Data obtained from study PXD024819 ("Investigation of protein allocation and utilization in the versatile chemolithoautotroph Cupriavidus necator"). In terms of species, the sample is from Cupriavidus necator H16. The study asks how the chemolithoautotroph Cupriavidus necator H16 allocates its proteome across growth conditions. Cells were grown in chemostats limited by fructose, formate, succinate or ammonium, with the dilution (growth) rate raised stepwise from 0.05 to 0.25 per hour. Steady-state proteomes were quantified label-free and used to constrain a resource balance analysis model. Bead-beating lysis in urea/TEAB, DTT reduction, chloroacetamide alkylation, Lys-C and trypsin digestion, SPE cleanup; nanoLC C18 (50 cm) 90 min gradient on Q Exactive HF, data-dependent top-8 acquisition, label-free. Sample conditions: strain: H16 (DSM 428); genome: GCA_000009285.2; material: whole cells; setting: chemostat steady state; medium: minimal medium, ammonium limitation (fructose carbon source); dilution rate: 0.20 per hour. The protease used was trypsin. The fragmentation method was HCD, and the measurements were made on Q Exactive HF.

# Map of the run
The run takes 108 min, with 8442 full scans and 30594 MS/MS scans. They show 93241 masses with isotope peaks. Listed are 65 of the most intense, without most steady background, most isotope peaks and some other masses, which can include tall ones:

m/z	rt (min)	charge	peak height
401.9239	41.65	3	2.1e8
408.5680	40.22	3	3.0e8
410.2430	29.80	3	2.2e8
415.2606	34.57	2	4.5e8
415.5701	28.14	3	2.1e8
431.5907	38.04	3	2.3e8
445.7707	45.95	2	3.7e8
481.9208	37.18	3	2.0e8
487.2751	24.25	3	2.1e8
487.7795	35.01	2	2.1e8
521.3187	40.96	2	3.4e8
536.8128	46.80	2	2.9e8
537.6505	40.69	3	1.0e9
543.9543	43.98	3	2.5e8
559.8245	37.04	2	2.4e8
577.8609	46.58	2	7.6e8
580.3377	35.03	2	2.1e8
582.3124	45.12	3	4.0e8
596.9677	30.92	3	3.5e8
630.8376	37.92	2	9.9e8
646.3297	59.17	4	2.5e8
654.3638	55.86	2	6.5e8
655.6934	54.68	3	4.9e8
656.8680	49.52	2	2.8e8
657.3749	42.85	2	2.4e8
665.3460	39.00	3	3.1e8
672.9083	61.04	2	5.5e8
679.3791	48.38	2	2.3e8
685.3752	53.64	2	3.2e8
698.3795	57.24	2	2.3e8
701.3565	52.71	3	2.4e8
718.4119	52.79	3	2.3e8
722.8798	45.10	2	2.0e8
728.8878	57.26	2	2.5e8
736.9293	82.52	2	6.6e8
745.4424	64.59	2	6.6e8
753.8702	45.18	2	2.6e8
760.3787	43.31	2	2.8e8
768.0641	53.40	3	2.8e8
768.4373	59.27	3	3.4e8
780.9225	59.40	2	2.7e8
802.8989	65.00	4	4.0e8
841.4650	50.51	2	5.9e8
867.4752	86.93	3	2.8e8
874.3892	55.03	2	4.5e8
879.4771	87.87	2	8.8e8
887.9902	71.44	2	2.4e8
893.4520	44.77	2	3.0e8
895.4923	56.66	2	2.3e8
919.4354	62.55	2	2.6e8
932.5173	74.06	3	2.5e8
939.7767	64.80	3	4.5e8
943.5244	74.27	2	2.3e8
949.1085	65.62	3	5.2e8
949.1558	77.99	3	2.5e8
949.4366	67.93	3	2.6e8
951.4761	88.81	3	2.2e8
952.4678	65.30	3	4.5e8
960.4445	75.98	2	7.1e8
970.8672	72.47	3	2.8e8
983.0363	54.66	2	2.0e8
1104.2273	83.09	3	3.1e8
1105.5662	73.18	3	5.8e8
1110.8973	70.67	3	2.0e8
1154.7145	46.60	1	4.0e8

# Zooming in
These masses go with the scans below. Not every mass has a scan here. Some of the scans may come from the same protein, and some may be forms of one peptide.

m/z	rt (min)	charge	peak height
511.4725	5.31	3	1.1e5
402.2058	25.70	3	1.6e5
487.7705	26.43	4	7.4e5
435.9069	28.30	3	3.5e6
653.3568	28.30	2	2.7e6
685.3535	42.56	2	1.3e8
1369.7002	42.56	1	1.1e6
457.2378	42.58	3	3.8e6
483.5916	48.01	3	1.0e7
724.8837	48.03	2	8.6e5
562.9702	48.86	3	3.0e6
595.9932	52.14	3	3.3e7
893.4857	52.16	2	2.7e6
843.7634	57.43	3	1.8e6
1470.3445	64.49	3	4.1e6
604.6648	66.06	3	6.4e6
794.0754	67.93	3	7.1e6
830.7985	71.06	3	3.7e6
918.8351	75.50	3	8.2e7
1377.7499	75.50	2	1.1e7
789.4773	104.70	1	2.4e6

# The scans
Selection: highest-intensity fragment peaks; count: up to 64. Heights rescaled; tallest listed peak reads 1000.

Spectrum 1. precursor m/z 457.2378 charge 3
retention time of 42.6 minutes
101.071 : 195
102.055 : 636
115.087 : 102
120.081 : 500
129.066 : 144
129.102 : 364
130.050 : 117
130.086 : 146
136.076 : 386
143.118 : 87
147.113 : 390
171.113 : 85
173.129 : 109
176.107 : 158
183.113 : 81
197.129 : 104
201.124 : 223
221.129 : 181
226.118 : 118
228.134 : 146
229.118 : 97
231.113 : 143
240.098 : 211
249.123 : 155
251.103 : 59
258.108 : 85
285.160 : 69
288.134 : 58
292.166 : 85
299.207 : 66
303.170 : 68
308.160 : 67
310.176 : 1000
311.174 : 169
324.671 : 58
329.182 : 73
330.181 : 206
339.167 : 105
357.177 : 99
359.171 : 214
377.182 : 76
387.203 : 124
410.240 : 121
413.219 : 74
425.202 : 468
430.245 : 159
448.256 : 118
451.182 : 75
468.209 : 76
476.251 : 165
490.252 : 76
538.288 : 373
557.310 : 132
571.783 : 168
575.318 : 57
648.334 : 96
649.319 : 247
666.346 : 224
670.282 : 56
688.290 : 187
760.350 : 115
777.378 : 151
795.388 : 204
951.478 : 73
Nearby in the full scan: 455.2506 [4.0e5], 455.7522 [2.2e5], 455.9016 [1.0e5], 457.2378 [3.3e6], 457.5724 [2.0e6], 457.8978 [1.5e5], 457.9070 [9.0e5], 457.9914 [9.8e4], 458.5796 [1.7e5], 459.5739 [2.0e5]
Identified fragments: 101.071 (imm(Q)); 102.055 (imm(E)); 120.081 (imm(F)); 129.066 (internal AG); 129.102 (y1-H2O); 130.086 (y1-NH3); 136.076 (imm(Y)); 143.118 (internal VA-CO); 147.113 (y1); 171.113 (internal VA); 173.129 (internal TV-CO); 183.113 (internal TV-H2O); 201.124 (internal TV); 221.129 (a2); 228.134 (internal VAG); 229.118 (internal VE); 231.113 (b2-H2O); 240.098 (internal EQ-H2O); 249.123 (b2); 258.108 (internal EQ); 292.166 (y2-H2O); 310.176 (y2); 324.671 (y5-H2O++); 329.182 (internal TVAG); 330.181 (b3-H2O); 339.167 (internal VEQ-H2O); 357.177 (internal VEQ); 425.202 (y3); 448.256 (a5); 476.251 (b5); 538.288 (y4); 557.310 (b6-H2O); 575.318 (b6); 648.334 (y5-H2O); 649.319 (y5-NH3); 666.346 (y5); 777.378 (y6-H2O); 795.388 (y6); 951.478 (y8)
Likeliest peptide: FTVAGVEQIDYK (99%)

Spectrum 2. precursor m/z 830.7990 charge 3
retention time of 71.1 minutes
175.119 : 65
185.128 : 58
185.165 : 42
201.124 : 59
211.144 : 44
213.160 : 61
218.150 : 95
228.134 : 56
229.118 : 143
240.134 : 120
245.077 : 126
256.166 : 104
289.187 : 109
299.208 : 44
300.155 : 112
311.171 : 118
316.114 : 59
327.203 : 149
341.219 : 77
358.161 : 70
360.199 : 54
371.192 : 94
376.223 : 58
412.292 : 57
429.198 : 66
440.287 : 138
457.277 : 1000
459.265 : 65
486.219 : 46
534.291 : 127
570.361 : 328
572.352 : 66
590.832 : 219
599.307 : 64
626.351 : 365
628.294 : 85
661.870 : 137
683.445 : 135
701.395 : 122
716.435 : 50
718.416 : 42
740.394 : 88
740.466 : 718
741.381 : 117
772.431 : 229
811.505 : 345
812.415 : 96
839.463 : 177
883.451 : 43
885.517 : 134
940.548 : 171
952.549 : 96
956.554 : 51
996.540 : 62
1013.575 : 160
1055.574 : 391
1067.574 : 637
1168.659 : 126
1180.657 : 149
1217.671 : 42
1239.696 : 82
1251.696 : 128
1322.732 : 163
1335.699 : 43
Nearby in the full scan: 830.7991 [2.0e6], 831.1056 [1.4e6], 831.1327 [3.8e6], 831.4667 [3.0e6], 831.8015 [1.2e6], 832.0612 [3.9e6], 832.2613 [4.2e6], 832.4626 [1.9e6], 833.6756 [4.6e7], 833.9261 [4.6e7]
Identified fragments: 185.128 (internal AI); 185.165 (internal VL-CO); 201.124 (y2-NH3); 211.144 (internal LP); 213.160 (internal VL); 218.150 (y2); 228.134 (internal QV); 229.118 (internal LD); 240.134 (internal PAA); 245.077 (internal DE); 256.166 (b3); 289.187 (y3); 299.208 (a4); 300.155 (internal DLA); 311.171 (internal PAAA); 316.114 (internal DEA); 327.203 (b4); 341.219 (internal QVL); 358.161 (internal LDE); 371.192 (internal DLAA); 412.292 (a5); 429.198 (internal ALDE); 440.287 (b5); 457.277 (y5); 570.361 (y6); 683.445 (y7); 740.394 (b8); 740.466 (y8); 811.505 (y9); 839.463 (b9); 940.548 (y10); 952.549 (b10); 1055.574 (y11); 1067.574 (b11); 1168.659 (y12); 1180.657 (b12); 1239.696 (y13); 1251.696 (b13); 1322.732 (b14)
Likeliest peptide: VGVAIGDQVLDLAALDEAGLLPAAAK (99%)

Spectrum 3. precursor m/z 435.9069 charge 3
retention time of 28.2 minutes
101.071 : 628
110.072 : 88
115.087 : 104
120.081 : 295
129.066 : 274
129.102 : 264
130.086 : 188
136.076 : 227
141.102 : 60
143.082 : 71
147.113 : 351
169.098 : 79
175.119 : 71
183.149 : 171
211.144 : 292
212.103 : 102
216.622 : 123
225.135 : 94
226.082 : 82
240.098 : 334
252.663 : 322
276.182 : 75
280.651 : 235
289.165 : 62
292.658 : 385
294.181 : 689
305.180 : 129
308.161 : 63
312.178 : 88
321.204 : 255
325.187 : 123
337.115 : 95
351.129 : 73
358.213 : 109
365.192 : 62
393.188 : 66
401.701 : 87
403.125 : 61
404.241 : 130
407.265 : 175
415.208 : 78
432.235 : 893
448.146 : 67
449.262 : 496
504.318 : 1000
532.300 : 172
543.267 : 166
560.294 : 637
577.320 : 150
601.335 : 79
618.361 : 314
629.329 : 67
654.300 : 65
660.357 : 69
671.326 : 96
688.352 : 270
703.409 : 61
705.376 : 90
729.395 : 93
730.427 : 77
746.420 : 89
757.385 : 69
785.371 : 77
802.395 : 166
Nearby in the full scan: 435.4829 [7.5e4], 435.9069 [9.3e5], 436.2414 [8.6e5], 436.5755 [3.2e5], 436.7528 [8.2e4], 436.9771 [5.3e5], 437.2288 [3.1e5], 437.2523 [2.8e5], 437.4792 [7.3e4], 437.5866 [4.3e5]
Identified fragments: 101.071 (imm(Q)); 120.081 (imm(F)); 129.102 (y1-H2O); 130.086 (y1-NH3); 147.113 (y1); 183.149 (internal PL-CO); 211.144 (internal PL); 212.103 (internal NP); 216.622 (b3++); 252.663 (y4++); 276.182 (a2); 280.651 (b4++); 294.181 (y2); 325.187 (internal NPL); 358.213 (internal PLF); 393.188 (b6-NH3++); 401.701 (b6++); 404.241 (a3); 407.265 (y3); 415.208 (b3-NH3); 432.235 (b3); 504.318 (y4); 532.300 (a4); 543.267 (b4-NH3); 560.294 (b4); 601.335 (y5-NH3); 618.361 (y5); 660.357 (a5); 671.326 (b5-NH3); 688.352 (b5); 729.395 (y6-NH3); 746.420 (y6); 785.371 (b6-NH3); 802.395 (b6)
Likeliest peptide: RFQQQNPLFK (99%)

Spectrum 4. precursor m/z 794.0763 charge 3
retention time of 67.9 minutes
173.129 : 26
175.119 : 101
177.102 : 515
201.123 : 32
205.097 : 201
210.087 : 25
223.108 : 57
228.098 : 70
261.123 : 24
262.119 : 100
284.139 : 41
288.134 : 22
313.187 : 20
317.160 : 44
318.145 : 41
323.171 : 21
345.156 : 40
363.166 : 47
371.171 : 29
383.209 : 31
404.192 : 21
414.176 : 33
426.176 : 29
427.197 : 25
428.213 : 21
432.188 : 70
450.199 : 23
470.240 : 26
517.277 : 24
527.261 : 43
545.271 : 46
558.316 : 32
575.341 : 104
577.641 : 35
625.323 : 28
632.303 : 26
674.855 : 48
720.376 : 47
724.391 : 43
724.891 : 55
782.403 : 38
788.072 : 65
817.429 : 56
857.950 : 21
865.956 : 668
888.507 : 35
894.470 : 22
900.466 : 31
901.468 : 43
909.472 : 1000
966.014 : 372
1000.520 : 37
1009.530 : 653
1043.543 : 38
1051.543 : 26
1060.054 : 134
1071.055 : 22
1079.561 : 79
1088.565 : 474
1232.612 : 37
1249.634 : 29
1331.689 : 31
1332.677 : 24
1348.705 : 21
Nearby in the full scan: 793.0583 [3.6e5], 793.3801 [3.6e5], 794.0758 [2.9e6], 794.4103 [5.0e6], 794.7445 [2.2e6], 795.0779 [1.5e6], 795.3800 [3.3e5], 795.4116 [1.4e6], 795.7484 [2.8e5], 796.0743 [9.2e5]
Identified fragments: 173.129 (internal SI-CO); 175.119 (y1); 177.102 (a2); 201.123 (internal SI); 205.097 (b2); 262.119 (b3); 284.139 (internal PW); 345.156 (b4-H2O); 363.166 (b4); 371.171 (internal SPW); 383.209 (internal PWV); 432.188 (b5-H2O); 450.199 (b5); 470.240 (internal SPWV); 545.271 (b6-H2O); 558.316 (y4-NH3); 575.341 (y4); 625.323 (y10++); 632.303 (b7-H2O); 674.855 (y11++); 724.391 (y12++); 724.891 (y12++ M+1); 788.072 (parent-H2O+++); 817.429 (y13++); 865.956 (y14++); 888.507 (y7); 900.466 (y15-H2O++); 909.472 (y15++); 966.014 (y16++); 1000.520 (y8-NH3); 1009.530 (y17++); 1051.543 (y18-NH3++); 1060.054 (y18++); 1079.561 (y19-H2O++); 1088.565 (y19++); 1249.634 (y10); 1331.689 (y11-NH3); 1348.705 (y11)
Likeliest peptide: GFGTSISPWVVTMEALEPFRR (99%)

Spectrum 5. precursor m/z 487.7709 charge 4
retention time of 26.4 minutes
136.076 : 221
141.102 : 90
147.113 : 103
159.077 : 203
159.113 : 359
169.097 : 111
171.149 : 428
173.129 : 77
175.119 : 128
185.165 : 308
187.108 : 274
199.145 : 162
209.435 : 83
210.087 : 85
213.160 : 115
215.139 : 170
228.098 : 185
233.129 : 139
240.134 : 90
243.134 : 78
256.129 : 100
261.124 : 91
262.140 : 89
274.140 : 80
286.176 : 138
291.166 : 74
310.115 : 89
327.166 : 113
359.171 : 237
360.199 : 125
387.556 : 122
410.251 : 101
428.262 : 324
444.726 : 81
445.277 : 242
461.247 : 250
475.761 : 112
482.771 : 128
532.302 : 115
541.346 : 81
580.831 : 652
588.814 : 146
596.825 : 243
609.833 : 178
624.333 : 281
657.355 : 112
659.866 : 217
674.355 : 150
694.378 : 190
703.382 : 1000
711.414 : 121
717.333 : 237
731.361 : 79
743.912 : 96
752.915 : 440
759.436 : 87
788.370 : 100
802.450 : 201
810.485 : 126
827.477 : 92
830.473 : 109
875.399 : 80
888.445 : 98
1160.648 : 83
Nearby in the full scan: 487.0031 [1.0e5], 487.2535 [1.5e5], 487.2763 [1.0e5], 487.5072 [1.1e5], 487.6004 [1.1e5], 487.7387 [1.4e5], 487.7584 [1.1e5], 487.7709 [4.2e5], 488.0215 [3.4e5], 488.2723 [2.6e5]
Identified fragments: 147.113 (y1); 159.077 (b2); 228.098 (b3-H2O); 256.129 (internal GTP); 274.140 (internal SSV); 286.176 (internal SVV); 327.166 (b4-H2O); 387.556 (y10+++); 445.277 (y4); 475.761 (y8++); 532.302 (y9++); 580.831 (y10++); 657.355 (y6); 659.866 (y12++); 694.378 (y13-H2O++); 703.382 (y13++); 743.912 (y14-H2O++); 752.915 (y14++); 802.450 (y15++); 1160.648 (y10)
Likeliest peptide: ASSVVVSGTPLHRPN[Deamidated]GQIK (98%)

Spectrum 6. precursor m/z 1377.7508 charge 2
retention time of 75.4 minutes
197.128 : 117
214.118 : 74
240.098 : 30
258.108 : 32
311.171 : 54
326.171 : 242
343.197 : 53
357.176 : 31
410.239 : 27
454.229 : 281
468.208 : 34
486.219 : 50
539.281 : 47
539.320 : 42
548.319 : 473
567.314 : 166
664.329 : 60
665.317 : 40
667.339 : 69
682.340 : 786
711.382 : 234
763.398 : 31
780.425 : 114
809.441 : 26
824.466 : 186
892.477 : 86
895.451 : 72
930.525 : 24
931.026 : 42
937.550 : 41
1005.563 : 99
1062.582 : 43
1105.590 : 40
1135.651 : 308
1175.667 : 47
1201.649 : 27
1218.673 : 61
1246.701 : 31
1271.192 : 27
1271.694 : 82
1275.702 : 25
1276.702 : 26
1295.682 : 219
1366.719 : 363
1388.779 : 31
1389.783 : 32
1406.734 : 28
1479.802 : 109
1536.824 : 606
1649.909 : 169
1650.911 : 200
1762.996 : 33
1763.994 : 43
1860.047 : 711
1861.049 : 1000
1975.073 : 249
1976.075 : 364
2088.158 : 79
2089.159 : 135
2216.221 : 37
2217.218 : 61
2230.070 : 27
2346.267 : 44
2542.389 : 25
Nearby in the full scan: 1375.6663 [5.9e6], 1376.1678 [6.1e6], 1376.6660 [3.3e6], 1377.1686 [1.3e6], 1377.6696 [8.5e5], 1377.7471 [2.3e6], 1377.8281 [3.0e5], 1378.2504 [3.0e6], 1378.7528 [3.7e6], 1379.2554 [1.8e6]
Identified fragments: 197.128 (internal VP); 214.118 (b2); 240.098 (internal EQ-H2O); 258.108 (internal EQ); 311.171 (b3); 326.171 (internal PVE); 357.176 (internal VEQ); 410.239 (b4); 454.229 (internal PVEQ); 486.219 (internal EQLD); 539.281 (b5); 548.319 (y4); 567.314 (internal PVEQL); 667.339 (b6); 682.340 (internal PVEQLD); 711.382 (y5); 763.398 (b7-NH3); 780.425 (b7); 824.466 (y6); 895.451 (b8); 930.525 (y16++); 931.026 (y16++ M+1); 937.550 (y7); 1105.590 (b10); 1135.651 (y9); 1201.649 (b11-NH3); 1218.673 (b11); 1271.192 (y22++); 1275.702 (b12); 1276.702 (b12 M+1); 1295.682 (y10); 1366.719 (y11); 1388.779 (b13); 1389.783 (b13 M+1); 1479.802 (y12); 1536.824 (y13); 1649.909 (y14); 1650.911 (y14 M+1); 1762.996 (y15); 1763.994 (y15 M+1); 1860.047 (y16); 1861.049 (y16 M+1); 1975.073 (y17); 1976.075 (y17 M+1); 2088.158 (y18); 2089.159 (y18 M+1); 2216.221 (y19); 2217.218 (y19 M+1)
Likeliest peptide: NVPVEQLDPLLGIAC[Carbamidomethyl]PTILYPYLR (99%)

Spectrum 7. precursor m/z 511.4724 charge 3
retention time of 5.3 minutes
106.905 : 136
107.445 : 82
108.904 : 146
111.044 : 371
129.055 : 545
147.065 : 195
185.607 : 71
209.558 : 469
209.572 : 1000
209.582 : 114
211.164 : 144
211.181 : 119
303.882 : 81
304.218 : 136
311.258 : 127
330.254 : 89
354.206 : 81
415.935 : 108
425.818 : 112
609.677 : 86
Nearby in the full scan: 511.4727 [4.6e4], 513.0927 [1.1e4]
Identified fragments: no ion series assigned
Likeliest peptide: none found

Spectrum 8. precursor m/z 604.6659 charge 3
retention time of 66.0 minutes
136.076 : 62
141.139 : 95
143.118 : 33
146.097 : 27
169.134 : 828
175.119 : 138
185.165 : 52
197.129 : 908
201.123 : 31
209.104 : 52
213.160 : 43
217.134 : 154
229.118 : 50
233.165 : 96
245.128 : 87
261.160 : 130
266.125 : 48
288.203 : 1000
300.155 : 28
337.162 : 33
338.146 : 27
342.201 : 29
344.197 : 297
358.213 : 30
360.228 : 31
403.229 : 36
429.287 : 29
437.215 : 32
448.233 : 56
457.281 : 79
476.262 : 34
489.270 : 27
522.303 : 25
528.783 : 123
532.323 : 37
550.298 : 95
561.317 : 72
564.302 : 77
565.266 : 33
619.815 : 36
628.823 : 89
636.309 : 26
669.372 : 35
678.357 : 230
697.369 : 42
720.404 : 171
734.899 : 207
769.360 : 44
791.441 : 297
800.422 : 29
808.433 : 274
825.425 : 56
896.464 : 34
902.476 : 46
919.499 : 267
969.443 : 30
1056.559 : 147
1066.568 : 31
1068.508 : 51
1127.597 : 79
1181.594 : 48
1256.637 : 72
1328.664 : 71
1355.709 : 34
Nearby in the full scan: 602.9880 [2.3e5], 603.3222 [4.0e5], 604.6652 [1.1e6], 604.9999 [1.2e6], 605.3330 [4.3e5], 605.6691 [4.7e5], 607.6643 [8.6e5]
Identified fragments: 169.134 (a2); 175.119 (y1); 185.165 (internal LV-CO); 197.129 (b2); 201.123 (internal VE-CO); 209.104 (internal AH); 213.160 (internal LV); 229.118 (internal VE); 233.165 (internal FL-CO); 261.160 (internal FL); 266.125 (internal HQ); 288.203 (y2); 300.155 (internal VEA); 337.162 (internal AHQ); 338.146 (internal EAH); 342.201 (internal LVE); 344.197 (b3); 360.228 (internal FLV); 403.229 (y3); 429.287 (a4); 437.215 (internal VEAH); 457.281 (b4); 489.270 (internal FLVE); 528.783 (y9++); 550.298 (y4); 564.302 (y10++); 619.815 (y11-H2O++); 628.823 (y11++); 678.357 (y12++); 720.404 (y6); 734.899 (y13++); 791.441 (y7); 808.433 (y14++); 902.476 (y8-NH3); 919.499 (y8); 1056.559 (y9); 1127.597 (y10); 1256.637 (y11); 1355.709 (y12)
Likeliest peptide: [Delta:H(2)C(2)]-VAFLVEAHQAGIFDIR (80%)

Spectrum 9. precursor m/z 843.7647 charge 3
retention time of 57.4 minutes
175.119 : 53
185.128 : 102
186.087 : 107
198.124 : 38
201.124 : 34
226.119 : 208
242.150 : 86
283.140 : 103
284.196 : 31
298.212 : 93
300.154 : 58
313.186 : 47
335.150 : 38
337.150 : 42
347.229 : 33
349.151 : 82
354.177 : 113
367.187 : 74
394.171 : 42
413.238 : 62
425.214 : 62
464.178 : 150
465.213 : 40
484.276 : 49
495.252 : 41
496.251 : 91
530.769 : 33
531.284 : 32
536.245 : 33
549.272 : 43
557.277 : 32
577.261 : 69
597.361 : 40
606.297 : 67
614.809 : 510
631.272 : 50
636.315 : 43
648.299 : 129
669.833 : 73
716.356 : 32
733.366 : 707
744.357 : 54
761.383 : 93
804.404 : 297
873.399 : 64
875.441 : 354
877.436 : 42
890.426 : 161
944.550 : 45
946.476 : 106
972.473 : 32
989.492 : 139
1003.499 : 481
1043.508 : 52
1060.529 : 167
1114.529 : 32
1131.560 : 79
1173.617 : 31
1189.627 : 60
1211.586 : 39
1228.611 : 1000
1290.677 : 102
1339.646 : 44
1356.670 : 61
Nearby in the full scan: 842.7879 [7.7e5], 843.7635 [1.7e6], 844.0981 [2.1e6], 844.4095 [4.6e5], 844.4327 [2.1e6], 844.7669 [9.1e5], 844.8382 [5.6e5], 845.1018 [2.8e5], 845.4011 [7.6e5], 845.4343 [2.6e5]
Identified fragments: 175.119 (y1); 185.128 (internal IA); 186.087 (b2); 198.124 (internal QP-CO); 226.119 (internal QP); 242.150 (internal LQ); 283.140 (internal PQG); 284.196 (internal VAL); 298.212 (internal IAL); 300.154 (internal DIA); 313.186 (internal ALQ); 335.150 (y2); 349.151 (b3); 354.177 (internal QPQ); 367.187 (y6++); 413.238 (internal DIAL); 425.214 (internal PQGAA); 464.178 (b4); 496.251 (internal PQGAAA); 557.277 (y11-H2O++); 577.261 (b5); 606.297 (y12-NH3++); 614.809 (y12++); 631.272 (b6-NH3); 636.315 (y5); 648.299 (b6); 669.833 (y13-H2O++); 733.366 (y6); 744.357 (b7-NH3); 761.383 (b7); 804.404 (y7); 873.399 (b8-NH3); 875.441 (y8); 890.426 (b8); 946.476 (y9); 972.473 (b9-NH3); 989.492 (b9); 1003.499 (y10); 1043.508 (b10-NH3); 1060.529 (b10); 1114.529 (y11-NH3); 1131.560 (y11); 1173.617 (b11); 1211.586 (y12-NH3); 1228.611 (y12); 1339.646 (y13-NH3); 1356.670 (y13)
Likeliest peptide: NAYDIALEVALQPQGAAAPSTIC[Carbamidomethyl]R (99%)

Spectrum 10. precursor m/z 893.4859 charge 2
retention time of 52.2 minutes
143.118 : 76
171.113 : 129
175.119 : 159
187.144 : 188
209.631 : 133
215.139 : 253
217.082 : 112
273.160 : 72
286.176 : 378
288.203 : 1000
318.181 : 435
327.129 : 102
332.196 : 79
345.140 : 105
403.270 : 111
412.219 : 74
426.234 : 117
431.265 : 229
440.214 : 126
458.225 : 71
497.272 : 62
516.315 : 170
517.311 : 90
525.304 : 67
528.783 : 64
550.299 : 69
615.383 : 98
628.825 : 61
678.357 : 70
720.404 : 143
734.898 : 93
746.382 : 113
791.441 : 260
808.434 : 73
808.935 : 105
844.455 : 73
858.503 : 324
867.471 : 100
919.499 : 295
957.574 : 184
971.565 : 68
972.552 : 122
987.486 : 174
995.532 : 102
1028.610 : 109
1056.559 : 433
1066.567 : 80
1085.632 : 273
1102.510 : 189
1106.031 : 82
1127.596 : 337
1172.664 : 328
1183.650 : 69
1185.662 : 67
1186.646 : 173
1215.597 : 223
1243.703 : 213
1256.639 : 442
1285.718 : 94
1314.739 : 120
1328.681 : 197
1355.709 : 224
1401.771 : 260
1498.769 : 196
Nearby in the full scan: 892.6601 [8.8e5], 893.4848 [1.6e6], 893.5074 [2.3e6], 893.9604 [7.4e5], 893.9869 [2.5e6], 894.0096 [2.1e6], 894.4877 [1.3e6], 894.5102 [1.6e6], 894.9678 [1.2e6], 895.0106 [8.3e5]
Identified fragments: 143.118 (a2); 171.113 (b2); 175.119 (y1); 288.203 (y2); 318.181 (b3); 332.196 (internal AFL); 403.270 (a4); 431.265 (b4); 528.783 (y9++); 550.299 (y4); 628.825 (y11++); 678.357 (y12++); 720.404 (y6); 734.898 (y13++); 791.441 (y7); 808.434 (y14++); 808.935 (y14++ M+1); 867.471 (b8); 919.499 (y8); 995.532 (b9); 1056.559 (y9); 1066.567 (b10); 1127.596 (y10); 1256.639 (y11); 1355.709 (y12); 1498.769 (b14)
Likeliest peptide: VAFLVEAHQAGIFDIR (99%)

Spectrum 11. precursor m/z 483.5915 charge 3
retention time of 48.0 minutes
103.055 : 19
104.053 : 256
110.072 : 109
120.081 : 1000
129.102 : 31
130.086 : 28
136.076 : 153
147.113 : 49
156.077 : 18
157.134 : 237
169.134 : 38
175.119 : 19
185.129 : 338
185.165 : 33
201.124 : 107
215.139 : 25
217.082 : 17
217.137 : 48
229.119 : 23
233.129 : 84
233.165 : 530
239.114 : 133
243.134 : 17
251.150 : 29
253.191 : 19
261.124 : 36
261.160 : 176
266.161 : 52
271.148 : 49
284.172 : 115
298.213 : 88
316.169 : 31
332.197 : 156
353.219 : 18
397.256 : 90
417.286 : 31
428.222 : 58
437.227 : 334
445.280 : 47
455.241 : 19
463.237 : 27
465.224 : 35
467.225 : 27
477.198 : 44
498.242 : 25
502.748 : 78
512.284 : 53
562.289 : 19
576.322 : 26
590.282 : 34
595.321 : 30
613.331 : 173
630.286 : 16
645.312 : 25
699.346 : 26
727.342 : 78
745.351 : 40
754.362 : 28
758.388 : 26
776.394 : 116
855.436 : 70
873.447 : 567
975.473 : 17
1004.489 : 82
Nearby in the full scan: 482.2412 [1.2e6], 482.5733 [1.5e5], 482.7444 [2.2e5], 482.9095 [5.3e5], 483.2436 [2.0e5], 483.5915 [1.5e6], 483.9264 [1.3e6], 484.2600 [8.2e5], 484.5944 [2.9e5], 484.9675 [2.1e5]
Identified fragments: 104.053 (imm(M)); 110.072 (imm(H)); 120.081 (imm(F)); 129.102 (y1-H2O); 130.086 (y1-NH3); 136.076 (imm(Y)); 147.113 (y1); 157.134 (internal LA-CO); 185.129 (internal LA); 201.124 (internal DL-CO); 217.082 (internal TD); 229.119 (internal DL); 233.129 (internal PY-CO); 233.165 (a2); 251.150 (internal LH); 261.124 (internal PY); 261.160 (b2); 266.161 (y2-H2O); 284.172 (y2); 298.213 (internal LAL); 316.169 (internal ALM); 332.197 (b3); 397.256 (y3); 417.286 (a4); 428.222 (y7-H2O++); 437.227 (y7++); 445.280 (b4); 467.225 (internal TDLH); 477.198 (internal PYTD); 502.748 (y8++); 512.284 (y4); 576.322 (b5); 590.282 (internal PYTDL); 595.321 (y5-H2O); 613.331 (y5); 727.342 (internal PYTDLH); 758.388 (y6-H2O); 776.394 (y6); 855.436 (y7-H2O); 873.447 (y7); 1004.489 (y8)
Likeliest peptide: FLALMPYTDLHK (99%)

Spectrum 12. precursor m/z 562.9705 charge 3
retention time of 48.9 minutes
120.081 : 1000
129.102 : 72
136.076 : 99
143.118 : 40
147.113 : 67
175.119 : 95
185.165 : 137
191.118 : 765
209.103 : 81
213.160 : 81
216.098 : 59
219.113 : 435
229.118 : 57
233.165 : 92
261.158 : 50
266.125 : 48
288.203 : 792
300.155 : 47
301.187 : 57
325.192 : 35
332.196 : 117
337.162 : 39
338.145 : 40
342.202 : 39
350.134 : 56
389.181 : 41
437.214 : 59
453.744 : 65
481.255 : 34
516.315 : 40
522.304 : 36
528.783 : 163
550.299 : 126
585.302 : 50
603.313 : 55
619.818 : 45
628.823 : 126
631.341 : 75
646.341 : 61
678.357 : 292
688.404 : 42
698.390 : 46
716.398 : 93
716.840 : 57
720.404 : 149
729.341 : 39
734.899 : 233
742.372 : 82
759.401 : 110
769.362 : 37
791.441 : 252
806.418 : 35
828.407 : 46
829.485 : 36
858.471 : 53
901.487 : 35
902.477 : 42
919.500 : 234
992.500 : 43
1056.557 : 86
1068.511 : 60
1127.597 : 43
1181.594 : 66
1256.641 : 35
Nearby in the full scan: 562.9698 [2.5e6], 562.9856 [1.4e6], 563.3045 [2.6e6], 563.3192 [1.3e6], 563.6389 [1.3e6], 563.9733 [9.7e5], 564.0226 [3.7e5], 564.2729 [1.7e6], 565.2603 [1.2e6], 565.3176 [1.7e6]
Compared with scan 10, this peptide measures about 99.07 Da lighter. Recurring here: scan 10's y8, y9, y9++, y10, y11, y11++, y12++ and y13++. Shifted by that mass: scan 10's b3 to 219.113 (b2 here), b4 to 332.196 (b3 here).
Identified fragments: 120.081 (imm(F)); 175.119 (y1); 185.165 (internal LV-CO); 191.118 (a2); 209.103 (internal AH); 213.160 (internal LV); 219.113 (b2); 229.118 (internal VE); 233.165 (internal FL-CO); 261.158 (internal FL); 266.125 (internal HQ); 288.203 (y2); 300.155 (internal VEA); 332.196 (b3); 337.162 (internal AHQ); 338.145 (internal EAH); 342.202 (internal LVE); 437.214 (internal VEAH); 528.783 (y9++); 550.299 (y4); 619.818 (y11-H2O++); 628.823 (y11++); 631.341 (b6); 678.357 (y12++); 720.404 (y6); 734.899 (y13++); 791.441 (y7); 901.487 (y8-H2O); 902.477 (y8-NH3); 919.500 (y8); 1056.557 (y9); 1127.597 (y10); 1256.641 (y11)
Likeliest peptide: AFLVEAHQAGIFDIR (99%)

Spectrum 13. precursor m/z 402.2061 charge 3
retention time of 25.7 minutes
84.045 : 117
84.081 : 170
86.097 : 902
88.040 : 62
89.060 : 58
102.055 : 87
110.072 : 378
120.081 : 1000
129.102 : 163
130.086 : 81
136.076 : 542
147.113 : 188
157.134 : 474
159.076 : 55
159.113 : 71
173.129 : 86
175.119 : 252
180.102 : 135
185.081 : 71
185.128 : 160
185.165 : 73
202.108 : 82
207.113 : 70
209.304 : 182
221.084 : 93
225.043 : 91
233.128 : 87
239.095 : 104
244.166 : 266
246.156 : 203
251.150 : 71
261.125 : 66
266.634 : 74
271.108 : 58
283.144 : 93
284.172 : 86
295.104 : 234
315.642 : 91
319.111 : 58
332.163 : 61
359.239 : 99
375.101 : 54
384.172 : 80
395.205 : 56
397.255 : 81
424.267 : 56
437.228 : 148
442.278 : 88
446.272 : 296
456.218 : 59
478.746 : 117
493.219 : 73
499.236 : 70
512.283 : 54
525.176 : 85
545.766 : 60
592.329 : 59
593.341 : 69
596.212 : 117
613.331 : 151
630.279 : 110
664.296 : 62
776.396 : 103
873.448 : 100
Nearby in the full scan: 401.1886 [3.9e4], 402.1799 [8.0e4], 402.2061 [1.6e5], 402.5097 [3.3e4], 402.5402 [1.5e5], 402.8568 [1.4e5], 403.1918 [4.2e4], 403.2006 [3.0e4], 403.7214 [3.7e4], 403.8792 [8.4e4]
Relative to scan 11, the neutral mass is about 244.16 Da lighter. Recurring here: that scan's y1, y2, y3, y4, y5, y6, y7 and y7++. Moved by the same mass: that scan's b5 to 332.163 (b3 here).
Identified fragments: 84.081 (imm(K-NH3)); 86.097 (imm(L/I)); 88.040 (imm(D)); 110.072 (imm(H)); 129.102 (y1-H2O); 130.086 (y1-NH3); 136.076 (imm(Y)); 147.113 (y1); 157.134 (a2); 185.128 (b2); 284.172 (y2); 332.163 (b3); 397.255 (y3); 437.228 (y7++); 512.283 (y4); 613.331 (y5); 776.396 (y6); 873.448 (y7)
Likeliest peptide: ALM[Oxidation]PYTDLHK (99%)

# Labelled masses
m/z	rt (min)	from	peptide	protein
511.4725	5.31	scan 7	unlabelled	-
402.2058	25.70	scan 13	ALM[Oxidation]PYTDLHK	rpsR
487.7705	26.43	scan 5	ASSVVVSGTPLHRPN[Deamidated]GQIK	fahA
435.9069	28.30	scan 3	RFQQQNPLFK	rpsR
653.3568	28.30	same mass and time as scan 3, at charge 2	RFQQQNPLFK	rpsR
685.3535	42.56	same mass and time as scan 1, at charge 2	FTVAGVEQIDYK	rpsR
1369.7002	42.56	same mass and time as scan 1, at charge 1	FTVAGVEQIDYK	rpsR
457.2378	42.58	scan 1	FTVAGVEQIDYK	rpsR
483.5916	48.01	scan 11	FLALMPYTDLHK	rpsR
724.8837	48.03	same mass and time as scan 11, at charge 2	FLALMPYTDLHK	rpsR
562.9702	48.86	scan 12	AFLVEAHQAGIFDIR	secB
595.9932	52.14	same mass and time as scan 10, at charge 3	VAFLVEAHQAGIFDIR	secB
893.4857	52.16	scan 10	VAFLVEAHQAGIFDIR	secB
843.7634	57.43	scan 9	NAYDIALEVALQPQGAAAPSTIC[Carbamidomethyl]R	fahA
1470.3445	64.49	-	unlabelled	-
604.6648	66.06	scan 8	[Delta:H(2)C(2)]-VAFLVEAHQAGIFDIR (uncertain)	secB, if the peptide is right
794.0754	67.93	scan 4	GFGTSISPWVVTMEALEPFRR	fahA
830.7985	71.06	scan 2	VGVAIGDQVLDLAALDEAGLLPAAAK	fahA
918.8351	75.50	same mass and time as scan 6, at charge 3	NVPVEQLDPLLGIAC[Carbamidomethyl]PTILYPYLR	secB
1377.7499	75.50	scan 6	NVPVEQLDPLLGIAC[Carbamidomethyl]PTILYPYLR	secB
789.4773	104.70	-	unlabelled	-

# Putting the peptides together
- Scans 1, 3, 11 and 13: 4 peptides of Small ribosomal subunit protein bS18 (rpsR, Q0K9E7). These scans cover residues 13-22, 29-40 and 80-91 of its 92 residues.
- Scans 2, 4, 5 and 9: 4 peptides of fumarylacetoacetase (fahA, Q0K0L9). These scans cover residues 38-63, 167-185, 258-278 and 297-320 of its 420 residues.
- Scans 6, 10 and 12: 3 peptides of Protein-export protein SecB (secB, Q0KET5). These scans cover residues 76-115 of its 172 residues. Scan 8 may belong here too.